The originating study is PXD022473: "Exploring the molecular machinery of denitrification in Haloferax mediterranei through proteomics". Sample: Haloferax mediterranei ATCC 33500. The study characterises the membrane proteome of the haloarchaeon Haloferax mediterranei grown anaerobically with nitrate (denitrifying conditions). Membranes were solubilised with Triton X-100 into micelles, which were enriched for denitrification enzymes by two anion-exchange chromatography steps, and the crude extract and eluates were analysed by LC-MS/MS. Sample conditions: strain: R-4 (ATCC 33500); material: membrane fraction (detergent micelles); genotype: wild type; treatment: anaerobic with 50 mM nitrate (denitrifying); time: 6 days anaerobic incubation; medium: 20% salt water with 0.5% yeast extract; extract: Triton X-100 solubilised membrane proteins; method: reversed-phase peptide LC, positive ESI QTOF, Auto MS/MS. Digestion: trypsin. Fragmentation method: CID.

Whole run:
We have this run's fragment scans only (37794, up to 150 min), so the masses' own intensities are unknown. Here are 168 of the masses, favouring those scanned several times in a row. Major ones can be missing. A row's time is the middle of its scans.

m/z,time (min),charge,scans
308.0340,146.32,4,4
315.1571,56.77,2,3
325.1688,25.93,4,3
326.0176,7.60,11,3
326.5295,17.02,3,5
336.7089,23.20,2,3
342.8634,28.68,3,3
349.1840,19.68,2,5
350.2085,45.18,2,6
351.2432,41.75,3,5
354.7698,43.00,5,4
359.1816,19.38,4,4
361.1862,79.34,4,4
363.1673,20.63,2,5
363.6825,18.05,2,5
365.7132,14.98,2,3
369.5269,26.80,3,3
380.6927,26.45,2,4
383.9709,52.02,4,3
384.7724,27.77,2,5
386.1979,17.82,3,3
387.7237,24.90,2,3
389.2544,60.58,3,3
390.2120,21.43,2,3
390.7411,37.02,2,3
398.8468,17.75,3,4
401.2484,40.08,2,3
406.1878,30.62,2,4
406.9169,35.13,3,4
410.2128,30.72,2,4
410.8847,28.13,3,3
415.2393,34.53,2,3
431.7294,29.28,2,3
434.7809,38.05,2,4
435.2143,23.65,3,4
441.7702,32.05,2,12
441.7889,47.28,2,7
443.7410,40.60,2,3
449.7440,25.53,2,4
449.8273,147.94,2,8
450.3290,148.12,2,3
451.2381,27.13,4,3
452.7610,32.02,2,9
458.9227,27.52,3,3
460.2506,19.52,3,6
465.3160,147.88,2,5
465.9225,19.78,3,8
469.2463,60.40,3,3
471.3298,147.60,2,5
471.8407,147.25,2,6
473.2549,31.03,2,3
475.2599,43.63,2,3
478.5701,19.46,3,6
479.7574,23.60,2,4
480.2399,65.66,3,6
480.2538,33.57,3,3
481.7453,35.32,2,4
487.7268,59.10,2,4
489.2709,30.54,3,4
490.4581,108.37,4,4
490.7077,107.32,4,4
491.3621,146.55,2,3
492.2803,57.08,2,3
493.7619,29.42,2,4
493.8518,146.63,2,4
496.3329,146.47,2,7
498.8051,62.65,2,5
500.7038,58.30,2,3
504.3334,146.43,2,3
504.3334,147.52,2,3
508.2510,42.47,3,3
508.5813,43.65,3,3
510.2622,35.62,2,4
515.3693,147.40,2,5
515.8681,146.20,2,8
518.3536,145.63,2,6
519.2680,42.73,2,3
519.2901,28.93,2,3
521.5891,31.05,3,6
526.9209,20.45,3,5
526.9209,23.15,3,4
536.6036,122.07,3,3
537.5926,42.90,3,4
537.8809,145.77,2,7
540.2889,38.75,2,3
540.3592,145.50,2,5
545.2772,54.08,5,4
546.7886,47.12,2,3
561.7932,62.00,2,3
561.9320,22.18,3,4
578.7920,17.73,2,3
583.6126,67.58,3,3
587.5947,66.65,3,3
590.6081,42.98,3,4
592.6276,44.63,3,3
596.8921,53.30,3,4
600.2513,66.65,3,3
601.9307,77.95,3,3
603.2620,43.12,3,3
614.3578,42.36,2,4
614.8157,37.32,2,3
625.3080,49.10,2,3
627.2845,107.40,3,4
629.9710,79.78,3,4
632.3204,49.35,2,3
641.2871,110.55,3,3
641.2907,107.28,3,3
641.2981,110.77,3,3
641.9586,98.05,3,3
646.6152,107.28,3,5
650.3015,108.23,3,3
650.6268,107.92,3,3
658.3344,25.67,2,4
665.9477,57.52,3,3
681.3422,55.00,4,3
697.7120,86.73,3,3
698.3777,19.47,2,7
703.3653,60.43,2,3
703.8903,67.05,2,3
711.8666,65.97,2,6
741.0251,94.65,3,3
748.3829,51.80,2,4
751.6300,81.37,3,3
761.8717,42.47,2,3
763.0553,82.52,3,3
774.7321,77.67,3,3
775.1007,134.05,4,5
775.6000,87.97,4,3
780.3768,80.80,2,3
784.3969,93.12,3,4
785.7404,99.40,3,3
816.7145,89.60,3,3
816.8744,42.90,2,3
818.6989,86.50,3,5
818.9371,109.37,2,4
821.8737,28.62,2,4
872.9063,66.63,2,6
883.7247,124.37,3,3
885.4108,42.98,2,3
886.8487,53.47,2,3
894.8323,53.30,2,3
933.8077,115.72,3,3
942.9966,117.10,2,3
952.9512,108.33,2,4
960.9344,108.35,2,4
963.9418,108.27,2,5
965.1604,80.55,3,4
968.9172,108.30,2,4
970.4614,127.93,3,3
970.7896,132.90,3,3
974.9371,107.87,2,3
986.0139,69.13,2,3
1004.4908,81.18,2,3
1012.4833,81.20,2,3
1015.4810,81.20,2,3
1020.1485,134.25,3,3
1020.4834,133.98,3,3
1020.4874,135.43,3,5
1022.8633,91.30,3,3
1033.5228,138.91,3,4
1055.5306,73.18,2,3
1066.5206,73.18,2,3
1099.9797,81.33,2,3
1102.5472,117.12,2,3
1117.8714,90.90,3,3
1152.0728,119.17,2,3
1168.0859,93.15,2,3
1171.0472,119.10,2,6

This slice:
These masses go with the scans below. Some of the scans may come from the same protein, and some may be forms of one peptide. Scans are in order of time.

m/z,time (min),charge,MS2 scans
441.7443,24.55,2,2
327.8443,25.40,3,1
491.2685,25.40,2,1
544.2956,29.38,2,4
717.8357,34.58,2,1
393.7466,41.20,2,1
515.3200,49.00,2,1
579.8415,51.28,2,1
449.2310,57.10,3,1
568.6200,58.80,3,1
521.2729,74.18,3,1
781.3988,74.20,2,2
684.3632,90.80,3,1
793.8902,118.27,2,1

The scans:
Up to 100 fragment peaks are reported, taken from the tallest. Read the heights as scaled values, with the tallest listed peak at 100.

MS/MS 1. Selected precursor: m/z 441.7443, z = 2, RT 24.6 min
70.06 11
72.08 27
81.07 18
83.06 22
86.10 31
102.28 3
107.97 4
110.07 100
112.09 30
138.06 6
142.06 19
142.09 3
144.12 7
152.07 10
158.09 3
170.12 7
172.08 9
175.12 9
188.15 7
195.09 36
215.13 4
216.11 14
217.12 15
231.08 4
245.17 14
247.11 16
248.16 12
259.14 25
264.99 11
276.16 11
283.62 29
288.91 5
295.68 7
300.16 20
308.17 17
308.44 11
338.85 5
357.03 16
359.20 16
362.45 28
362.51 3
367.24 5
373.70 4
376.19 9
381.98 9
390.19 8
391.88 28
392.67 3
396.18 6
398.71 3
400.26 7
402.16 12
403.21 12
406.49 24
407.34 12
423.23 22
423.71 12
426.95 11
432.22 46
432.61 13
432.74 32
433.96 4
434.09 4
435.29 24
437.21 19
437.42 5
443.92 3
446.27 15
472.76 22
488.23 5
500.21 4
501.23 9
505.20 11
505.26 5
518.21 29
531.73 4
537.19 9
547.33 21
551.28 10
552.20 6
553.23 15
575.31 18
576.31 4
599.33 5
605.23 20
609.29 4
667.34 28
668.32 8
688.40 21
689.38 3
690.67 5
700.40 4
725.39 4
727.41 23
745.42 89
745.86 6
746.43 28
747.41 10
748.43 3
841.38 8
Marked peaks:
imm L/I 86.10
imm H 110.07
imm R-NH3 112.09
y(1) 175.12
b(2) 195.09
y(4)-NH3(2+) 215.13
y(2)-NH3 259.14
y(2) 276.16
internal-GLE 300.16
b(3) 308.17
p-H2O(2+) 432.74
b(4) 437.21
y(4) 446.27
y(5) 575.31
y(7)-H2O 727.41
y(7) 745.42
Best match: HGLEGLTR
ID confidence: 99%

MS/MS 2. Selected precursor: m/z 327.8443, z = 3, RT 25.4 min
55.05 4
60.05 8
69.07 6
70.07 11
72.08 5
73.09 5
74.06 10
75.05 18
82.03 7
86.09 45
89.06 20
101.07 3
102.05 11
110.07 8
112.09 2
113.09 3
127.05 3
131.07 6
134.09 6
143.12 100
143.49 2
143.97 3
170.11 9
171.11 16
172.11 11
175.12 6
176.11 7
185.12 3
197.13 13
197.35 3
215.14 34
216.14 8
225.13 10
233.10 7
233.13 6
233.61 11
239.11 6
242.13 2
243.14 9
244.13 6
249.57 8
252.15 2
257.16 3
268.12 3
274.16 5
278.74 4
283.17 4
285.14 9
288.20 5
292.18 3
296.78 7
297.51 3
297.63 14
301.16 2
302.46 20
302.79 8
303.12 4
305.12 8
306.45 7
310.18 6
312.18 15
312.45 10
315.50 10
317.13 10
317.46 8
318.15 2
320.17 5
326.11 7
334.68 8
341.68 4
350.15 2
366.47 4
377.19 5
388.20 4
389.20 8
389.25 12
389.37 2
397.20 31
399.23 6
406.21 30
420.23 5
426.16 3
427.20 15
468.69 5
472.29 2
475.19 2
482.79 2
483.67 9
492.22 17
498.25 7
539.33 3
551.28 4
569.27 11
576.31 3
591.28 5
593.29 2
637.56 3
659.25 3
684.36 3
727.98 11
Marked peaks:
imm L/I 86.09
imm E 102.05
imm H 110.07
imm R-NH3 112.09
a(2) 143.12
b(2) 171.11
y(1) 175.12
y(5)(2+) 285.14
y(2) 312.18
y(7)-H2O(2+) 397.20
y(7)(2+) 406.21
y(3) 427.20
y(4) 498.25
y(5)-H2O 551.28
y(5) 569.27
Best match: GIELAADHR
ID confidence: 99%

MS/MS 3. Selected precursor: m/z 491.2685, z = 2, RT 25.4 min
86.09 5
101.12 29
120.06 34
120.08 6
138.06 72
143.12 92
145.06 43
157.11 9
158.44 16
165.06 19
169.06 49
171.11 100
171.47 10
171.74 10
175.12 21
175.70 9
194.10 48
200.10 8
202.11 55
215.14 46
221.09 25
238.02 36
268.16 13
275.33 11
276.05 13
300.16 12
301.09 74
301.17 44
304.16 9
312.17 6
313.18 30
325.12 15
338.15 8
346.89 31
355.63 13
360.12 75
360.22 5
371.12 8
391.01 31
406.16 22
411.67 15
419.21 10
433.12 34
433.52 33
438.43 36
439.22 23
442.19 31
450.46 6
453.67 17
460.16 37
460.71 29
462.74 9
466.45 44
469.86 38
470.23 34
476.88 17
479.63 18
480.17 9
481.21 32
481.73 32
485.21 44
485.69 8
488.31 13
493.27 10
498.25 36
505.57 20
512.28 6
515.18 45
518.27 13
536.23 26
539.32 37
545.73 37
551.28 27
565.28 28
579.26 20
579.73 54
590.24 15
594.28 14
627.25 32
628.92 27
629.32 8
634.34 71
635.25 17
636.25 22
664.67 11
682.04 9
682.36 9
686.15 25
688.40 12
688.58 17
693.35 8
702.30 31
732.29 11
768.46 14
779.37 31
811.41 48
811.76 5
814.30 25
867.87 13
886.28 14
Same neutral mass as scan 2, in a different charge state and at about the same time. Recurring here: that scan's b(2), y(1) and y(4).
Marked peaks:
a(2) 143.12
b(2) 171.11
y(1) 175.12
b(3) 300.16
y(8)(2+) 462.74
y(4)-NH3 481.21
y(4) 498.25
y(6) 682.36
y(7) 811.41
Best match: GIELAADHR
ID confidence: 80%

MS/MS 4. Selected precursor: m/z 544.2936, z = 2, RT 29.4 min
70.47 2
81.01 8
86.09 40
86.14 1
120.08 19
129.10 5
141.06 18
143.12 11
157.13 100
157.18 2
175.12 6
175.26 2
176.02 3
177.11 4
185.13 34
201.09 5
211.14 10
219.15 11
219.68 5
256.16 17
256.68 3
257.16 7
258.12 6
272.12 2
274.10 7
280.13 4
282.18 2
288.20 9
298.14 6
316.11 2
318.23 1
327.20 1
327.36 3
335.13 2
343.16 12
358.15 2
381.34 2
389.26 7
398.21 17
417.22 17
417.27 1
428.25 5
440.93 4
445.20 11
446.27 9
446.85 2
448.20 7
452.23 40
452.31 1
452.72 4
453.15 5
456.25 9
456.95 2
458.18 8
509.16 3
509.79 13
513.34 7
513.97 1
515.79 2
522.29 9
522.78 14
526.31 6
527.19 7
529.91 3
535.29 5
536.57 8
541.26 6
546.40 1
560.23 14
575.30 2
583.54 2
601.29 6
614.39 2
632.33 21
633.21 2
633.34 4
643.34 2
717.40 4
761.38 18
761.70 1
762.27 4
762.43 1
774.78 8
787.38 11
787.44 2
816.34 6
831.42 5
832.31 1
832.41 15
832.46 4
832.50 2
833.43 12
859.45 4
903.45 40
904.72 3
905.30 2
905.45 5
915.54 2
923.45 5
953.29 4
Marked peaks:
imm L/I 86.09
a(2) 157.13
y(1) 175.12
b(2) 185.13
internal-AE 201.09
b(3) 256.16
y(2) 288.20
b(4) 327.20
y(3) 389.26
a(5) 428.25
y(4) 446.27
y(9)(2+) 452.23
b(5) 456.25
p-H2O(2+) 535.29
y(5) 575.30
y(6) 632.33
y(7) 761.38
y(8) 832.41
y(9) 903.45
Best match: AIAAEGEGTLR
ID confidence: 99%

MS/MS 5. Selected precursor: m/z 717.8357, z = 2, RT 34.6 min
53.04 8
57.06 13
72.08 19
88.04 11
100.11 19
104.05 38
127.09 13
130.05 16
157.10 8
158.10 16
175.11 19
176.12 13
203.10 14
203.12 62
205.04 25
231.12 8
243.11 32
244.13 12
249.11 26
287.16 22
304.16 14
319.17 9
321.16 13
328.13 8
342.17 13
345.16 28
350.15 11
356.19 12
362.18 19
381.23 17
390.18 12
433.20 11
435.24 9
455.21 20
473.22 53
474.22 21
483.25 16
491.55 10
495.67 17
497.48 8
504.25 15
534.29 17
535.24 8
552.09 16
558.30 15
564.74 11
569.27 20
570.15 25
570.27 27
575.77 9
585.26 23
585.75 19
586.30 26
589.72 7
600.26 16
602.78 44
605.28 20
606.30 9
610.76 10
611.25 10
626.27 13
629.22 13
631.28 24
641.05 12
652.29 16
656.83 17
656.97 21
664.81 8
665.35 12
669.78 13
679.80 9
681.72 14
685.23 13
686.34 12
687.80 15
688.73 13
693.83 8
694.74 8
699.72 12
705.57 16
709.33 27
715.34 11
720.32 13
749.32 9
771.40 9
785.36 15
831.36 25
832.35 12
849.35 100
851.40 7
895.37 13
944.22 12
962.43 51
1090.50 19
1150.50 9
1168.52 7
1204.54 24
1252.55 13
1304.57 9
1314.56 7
Marked peaks:
imm V 72.08
imm D 88.04
imm M 104.05
a(2) 203.12
b(2) 231.12
y(2) 304.16
b(3)-NH3 328.13
b(3) 345.16
y(3) 433.20
b(4)-H2O 455.21
b(4) 473.22
y(4) 504.25
a(5) 558.30
b(5)-NH3 569.27
b(5) 586.30
y(10)(2+) 602.78
y(5) 605.28
p-NH3(2+) 709.33
b(6) 715.34
y(6) 720.32
y(7)-H2O 831.36
y(7) 849.35
y(8) 962.43
y(9) 1090.50
y(10) 1204.54
Best match: MVNQIEDTAEER
ID confidence: 99%

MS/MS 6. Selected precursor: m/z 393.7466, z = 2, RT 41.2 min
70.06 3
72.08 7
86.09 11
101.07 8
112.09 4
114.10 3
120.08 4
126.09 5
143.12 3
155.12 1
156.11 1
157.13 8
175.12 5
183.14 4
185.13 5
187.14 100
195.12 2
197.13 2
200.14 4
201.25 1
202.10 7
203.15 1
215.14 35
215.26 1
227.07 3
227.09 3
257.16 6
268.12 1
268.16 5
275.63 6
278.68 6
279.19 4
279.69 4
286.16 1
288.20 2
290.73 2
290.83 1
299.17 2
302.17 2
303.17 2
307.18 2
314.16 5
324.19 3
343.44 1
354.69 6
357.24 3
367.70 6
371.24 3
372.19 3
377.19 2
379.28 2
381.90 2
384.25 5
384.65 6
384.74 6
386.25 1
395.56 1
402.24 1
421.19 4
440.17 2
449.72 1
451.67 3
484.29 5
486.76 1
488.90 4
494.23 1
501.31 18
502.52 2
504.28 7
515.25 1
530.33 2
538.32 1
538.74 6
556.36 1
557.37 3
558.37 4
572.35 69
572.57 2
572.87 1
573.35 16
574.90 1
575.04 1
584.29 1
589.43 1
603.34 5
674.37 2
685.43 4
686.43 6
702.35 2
Marked peaks: -
Best match: none found

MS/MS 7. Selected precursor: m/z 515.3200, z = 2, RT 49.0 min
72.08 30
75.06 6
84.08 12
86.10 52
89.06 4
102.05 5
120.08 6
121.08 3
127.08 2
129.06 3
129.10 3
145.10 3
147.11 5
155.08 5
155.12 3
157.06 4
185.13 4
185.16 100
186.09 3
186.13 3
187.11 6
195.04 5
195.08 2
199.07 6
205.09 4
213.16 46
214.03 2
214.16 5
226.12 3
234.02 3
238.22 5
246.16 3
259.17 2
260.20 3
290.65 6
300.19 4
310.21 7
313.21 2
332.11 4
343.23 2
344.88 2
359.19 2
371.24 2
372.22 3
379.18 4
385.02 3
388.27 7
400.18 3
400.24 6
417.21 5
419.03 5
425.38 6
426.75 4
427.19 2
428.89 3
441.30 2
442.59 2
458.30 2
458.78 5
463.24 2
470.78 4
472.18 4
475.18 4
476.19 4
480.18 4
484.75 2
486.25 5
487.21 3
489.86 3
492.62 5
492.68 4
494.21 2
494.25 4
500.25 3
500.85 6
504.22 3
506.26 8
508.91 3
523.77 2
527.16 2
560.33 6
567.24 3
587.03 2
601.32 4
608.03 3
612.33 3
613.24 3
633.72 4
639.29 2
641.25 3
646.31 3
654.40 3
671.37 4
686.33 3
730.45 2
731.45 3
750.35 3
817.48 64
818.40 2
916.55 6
Marked peaks:
imm V 72.08
imm K-NH3 84.08
imm L/I 86.10
y(1)-H2O 129.10
y(1) 147.11
internal-AL 185.13
a(2) 185.16
internal-VS 187.11
b(2) 213.16
y(2) 260.20
b(3) 300.19
y(9)-H2O(2+) 400.24
y(10)(2+) 458.78
y(6) 560.33
y(8) 730.45
y(9) 817.48
y(10) 916.55
Best match: IVSGLTAGALK
ID confidence: 98%

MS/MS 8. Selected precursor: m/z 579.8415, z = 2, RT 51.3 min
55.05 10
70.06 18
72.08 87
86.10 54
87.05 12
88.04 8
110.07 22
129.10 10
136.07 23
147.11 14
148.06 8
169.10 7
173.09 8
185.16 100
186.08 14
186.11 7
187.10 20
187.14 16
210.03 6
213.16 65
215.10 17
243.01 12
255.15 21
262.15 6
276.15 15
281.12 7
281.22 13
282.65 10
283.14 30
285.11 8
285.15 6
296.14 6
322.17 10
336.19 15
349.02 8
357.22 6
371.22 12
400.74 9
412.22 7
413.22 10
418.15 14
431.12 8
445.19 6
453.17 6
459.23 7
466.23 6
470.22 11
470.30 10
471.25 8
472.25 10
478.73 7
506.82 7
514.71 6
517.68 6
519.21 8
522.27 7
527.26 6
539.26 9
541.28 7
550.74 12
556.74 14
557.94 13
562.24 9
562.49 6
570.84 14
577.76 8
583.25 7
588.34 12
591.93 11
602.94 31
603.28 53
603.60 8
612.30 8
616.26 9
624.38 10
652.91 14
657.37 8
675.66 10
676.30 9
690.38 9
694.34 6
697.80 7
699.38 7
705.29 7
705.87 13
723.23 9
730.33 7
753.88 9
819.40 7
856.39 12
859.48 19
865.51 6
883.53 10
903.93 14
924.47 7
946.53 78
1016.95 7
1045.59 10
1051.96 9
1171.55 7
Compared with scan 7, the neutral mass is about 129.04 Da heavier. The peaks in common include that scan's b(2). Moved by the same mass: scan 7's y(1) to 276.15 (y(2) here), y(8) to 859.48 (y(9) here), y(9) to 946.53 (y(10) here), y(10) to 1045.59 (y(11) here).
Marked peaks:
imm V 72.08
imm L/I 86.10
y(1) 148.06
a(2) 185.16
b(2) 213.16
y(2) 276.15
y(7)-H2O(2+) 336.19
b(5) 470.30
p-H2O(2+) 570.84
y(6) 588.34
b(7)-H2O 624.38
y(9) 859.48
b(10)-H2O 865.51
b(10) 883.53
y(10) 946.53
y(11) 1045.59
Best match: IVSGLTAGALKE
ID confidence: 99%

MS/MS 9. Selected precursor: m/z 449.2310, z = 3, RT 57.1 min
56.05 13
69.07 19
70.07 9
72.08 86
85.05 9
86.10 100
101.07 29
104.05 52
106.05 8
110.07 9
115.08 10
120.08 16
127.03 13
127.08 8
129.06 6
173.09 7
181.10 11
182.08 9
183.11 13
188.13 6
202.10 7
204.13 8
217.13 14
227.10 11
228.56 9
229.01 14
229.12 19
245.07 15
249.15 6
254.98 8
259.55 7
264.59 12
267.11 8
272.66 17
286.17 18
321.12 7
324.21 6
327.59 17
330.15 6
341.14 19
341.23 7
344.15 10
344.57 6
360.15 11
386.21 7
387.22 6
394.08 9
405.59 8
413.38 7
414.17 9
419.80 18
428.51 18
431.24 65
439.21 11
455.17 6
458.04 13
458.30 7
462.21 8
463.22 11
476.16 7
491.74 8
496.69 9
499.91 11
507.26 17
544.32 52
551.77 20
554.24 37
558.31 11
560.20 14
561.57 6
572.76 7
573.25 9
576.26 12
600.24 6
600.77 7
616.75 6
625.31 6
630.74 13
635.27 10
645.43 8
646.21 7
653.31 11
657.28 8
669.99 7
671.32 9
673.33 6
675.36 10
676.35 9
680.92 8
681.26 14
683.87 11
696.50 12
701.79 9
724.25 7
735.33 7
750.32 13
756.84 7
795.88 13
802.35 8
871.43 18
Marked peaks:
imm V 72.08
imm L/I 86.10
imm Q 101.07
imm M 104.05
b(2) 229.12
y(5)(2+) 272.66
internal-VED 344.15
y(4) 431.24
b(4)-H2O 439.21
y(5) 544.32
b(5)-H2O 554.24
b(6)-H2O 653.31
b(6) 671.32
y(6) 675.36
Best match: EVVEDVMLGQAR
ID confidence: 90%

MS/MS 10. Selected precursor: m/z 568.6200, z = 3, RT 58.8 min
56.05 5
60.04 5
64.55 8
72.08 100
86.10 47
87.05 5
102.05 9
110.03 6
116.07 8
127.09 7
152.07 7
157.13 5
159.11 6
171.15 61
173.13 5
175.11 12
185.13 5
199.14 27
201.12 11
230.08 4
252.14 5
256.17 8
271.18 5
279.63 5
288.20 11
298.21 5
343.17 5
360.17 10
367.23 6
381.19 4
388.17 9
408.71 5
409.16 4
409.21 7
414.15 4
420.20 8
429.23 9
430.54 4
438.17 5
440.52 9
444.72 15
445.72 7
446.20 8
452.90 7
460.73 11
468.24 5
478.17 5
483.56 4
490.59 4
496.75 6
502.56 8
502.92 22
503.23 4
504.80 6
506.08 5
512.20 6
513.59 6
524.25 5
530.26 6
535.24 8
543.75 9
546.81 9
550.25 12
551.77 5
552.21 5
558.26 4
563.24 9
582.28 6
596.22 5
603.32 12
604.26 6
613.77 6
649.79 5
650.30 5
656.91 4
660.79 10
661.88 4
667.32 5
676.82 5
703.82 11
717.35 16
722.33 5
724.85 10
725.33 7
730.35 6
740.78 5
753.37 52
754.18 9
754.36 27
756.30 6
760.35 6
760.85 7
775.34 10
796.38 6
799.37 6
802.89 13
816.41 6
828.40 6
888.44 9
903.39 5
Marked peaks: -
Best match: no confident match

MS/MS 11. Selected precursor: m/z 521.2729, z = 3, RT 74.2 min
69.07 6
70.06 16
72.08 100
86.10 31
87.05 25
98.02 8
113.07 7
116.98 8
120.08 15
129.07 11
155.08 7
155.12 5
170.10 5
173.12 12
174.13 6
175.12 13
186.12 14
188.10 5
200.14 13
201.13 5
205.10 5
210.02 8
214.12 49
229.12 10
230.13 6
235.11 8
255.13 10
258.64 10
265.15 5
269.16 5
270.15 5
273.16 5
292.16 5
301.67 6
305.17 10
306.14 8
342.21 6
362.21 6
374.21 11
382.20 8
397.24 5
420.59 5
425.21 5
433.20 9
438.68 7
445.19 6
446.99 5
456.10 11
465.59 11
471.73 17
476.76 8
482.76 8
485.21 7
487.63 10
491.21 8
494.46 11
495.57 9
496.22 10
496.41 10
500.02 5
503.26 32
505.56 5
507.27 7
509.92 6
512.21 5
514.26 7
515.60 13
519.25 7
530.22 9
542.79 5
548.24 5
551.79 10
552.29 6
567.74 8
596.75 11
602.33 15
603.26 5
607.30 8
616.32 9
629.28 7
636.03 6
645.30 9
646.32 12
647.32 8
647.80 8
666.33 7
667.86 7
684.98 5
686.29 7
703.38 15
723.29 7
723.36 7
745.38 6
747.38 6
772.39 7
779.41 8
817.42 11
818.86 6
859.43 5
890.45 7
Marked peaks:
imm V 72.08
y(1) 175.12
a(2) 186.12
b(2) 214.12
y(5)(2+) 301.67
y(3) 374.21
b(4)-NH3 425.21
y(4) 503.26
p-NH3(3+) 515.60
y(10)-H2O(2+) 551.79
y(5) 602.33
b(6)-NH3 629.28
b(6) 646.32
y(12)-NH3(2+) 666.33
y(6) 703.38
y(13)-NH3(2+) 723.36
b(7) 745.38
y(7) 817.42
b(8) 859.43
Best match: VNVEGFVNTVEQAR
ID confidence: 99%

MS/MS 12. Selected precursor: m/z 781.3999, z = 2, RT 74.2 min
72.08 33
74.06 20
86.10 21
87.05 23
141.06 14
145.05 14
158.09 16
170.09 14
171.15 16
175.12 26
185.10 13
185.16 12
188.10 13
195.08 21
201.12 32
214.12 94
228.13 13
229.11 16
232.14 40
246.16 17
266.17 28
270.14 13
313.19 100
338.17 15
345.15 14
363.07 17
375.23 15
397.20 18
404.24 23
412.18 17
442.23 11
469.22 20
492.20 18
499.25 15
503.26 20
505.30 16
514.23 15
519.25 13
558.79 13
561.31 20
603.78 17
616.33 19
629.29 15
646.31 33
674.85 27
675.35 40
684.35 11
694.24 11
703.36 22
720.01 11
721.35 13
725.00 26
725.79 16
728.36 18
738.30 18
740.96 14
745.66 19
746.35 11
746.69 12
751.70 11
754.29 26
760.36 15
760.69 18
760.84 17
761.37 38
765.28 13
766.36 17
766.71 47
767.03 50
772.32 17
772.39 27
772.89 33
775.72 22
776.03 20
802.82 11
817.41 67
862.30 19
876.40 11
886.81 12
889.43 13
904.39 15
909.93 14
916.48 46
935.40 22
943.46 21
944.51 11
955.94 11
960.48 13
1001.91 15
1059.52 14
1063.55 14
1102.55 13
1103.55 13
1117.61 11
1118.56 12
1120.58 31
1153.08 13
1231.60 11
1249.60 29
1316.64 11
The same neutral mass as scan 11, in a different charge state and at about the same time. Recurring here: scan 11's b(2), b(6), y(1), y(4), y(6) and y(7).
Marked peaks:
imm V 72.08
imm T 74.06
imm N 87.05
y(1)-NH3 158.09
y(1) 175.12
b(2) 214.12
y(2) 246.16
b(3) 313.19
b(4) 442.23
b(5) 499.25
y(4) 503.26
b(6)-NH3 629.29
b(6) 646.31
y(12)(2+) 674.85
y(6) 703.36
b(7)-NH3 728.36
p-H2O(2+) 772.39
p-NH3(2+) 772.89
y(7) 817.41
y(8) 916.48
b(9)-NH3 943.46
b(9) 960.48
y(9) 1063.55
y(10)-H2O 1102.55
y(10)-NH3 1103.55
y(10) 1120.58
y(11)-H2O 1231.60
y(11) 1249.60
b(12) 1316.64
Best match: VNVEGFVNTVEQAR
ID confidence: 99%

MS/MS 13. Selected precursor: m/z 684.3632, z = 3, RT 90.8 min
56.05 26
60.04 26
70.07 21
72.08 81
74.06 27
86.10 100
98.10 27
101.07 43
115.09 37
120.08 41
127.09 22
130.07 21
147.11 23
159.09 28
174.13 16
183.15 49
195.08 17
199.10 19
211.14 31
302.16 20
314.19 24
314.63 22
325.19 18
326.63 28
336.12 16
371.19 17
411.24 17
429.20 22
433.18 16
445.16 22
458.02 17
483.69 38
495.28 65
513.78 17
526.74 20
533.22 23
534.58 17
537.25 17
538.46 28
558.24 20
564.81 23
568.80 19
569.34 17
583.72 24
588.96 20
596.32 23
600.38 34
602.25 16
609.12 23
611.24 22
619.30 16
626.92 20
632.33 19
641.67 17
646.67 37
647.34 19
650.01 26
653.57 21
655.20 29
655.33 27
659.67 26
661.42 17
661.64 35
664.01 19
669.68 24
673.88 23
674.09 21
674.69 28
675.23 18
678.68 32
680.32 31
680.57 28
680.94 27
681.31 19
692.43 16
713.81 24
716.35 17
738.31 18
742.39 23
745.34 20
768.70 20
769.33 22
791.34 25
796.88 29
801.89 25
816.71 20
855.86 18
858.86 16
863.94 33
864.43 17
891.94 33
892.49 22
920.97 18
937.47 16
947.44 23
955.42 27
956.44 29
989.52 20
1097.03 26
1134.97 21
Marked peaks: -
Best match: not identified

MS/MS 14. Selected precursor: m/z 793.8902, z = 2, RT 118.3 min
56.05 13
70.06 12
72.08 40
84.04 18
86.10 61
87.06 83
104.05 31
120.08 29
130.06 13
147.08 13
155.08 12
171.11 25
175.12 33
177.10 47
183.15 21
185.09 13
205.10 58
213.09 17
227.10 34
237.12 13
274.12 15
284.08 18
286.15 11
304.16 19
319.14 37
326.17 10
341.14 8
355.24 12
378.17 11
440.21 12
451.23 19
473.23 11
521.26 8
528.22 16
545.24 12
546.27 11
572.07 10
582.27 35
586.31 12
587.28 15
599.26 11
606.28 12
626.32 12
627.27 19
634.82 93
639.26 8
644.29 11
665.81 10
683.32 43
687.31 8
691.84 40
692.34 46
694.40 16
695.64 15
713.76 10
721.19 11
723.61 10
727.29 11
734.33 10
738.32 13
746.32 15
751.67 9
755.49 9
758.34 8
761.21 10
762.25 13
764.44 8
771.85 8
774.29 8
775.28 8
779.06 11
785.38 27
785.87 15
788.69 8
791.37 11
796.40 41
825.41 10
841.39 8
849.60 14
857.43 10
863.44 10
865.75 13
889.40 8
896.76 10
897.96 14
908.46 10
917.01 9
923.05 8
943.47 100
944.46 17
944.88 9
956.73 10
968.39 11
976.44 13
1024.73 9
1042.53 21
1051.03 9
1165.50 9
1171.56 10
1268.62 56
Marked peaks:
imm P 70.06
imm V 72.08
imm E-H2O 84.04
imm L/I 86.10
imm N 87.06
imm M 104.05
imm F 120.08
y(1) 175.12
a(2) 177.10
b(2) 205.10
internal-PE 227.10
y(2)-H2O 286.15
y(2) 304.16
b(3) 319.14
internal-PEV 326.17
internal-NPE 341.14
y(3) 451.23
b(5)-NH3 528.22
b(5) 545.24
y(4) 582.27
y(10)-NH3(2+) 626.32
b(6)-NH3 627.27
y(10)(2+) 634.82
y(5) 683.32
y(11)(2+) 691.84
y(11)(2+) M+1 692.34
p-NH3(2+) 785.38
b(7) 791.37
y(6) 796.40
y(7) 943.47
y(8) 1042.53
y(9) 1171.56
y(10) 1268.62
Best match: GFNPEVFITMFER
ID confidence: 99%

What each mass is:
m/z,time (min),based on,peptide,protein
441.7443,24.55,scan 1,HGLEGLTR,bdhA
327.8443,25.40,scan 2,GIELAADHR,a variant or close relative of galE
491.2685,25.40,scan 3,GIELAADHR (uncertain),"a variant or close relative of galE, if the peptide is right"
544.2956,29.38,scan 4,AIAAEGEGTLR,bdhA
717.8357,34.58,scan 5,MVNQIEDTAEER,bdhA
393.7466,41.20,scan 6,unknown,-
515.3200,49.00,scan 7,IVSGLTAGALK,malFG-4
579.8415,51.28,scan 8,IVSGLTAGALKE,malFG-4
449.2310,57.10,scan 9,EVVEDVMLGQAR,bdhA
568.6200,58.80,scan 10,unknown,-
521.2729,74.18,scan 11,VNVEGFVNTVEQAR,a variant or close relative of galE
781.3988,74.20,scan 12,VNVEGFVNTVEQAR,a variant or close relative of galE
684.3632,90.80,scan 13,unknown,-
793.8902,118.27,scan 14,GFNPEVFITMFER,malFG-4

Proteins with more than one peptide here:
- Scans 1, 4, 5 and 9: 4 peptides of D-beta-hydroxybutyrate dehydrogenase (bdhA, I3RBG9). These scans cover residues 186-204, 218-229 and 235-246 of its 287 residues.
- Scans 2, 11 and 12: 2 peptides of NAD-dependent epimerase/dehydratase family protein (galE, I3R6G8) or of its close relatives. Scan 3 may belong here too.
- Scans 7, 8 and 14: 3 peptides of Carbohydrate ABC transporter permease (malFG-4, I3R824). These scans cover residues 79-91 and 308-319 of its 319 residues.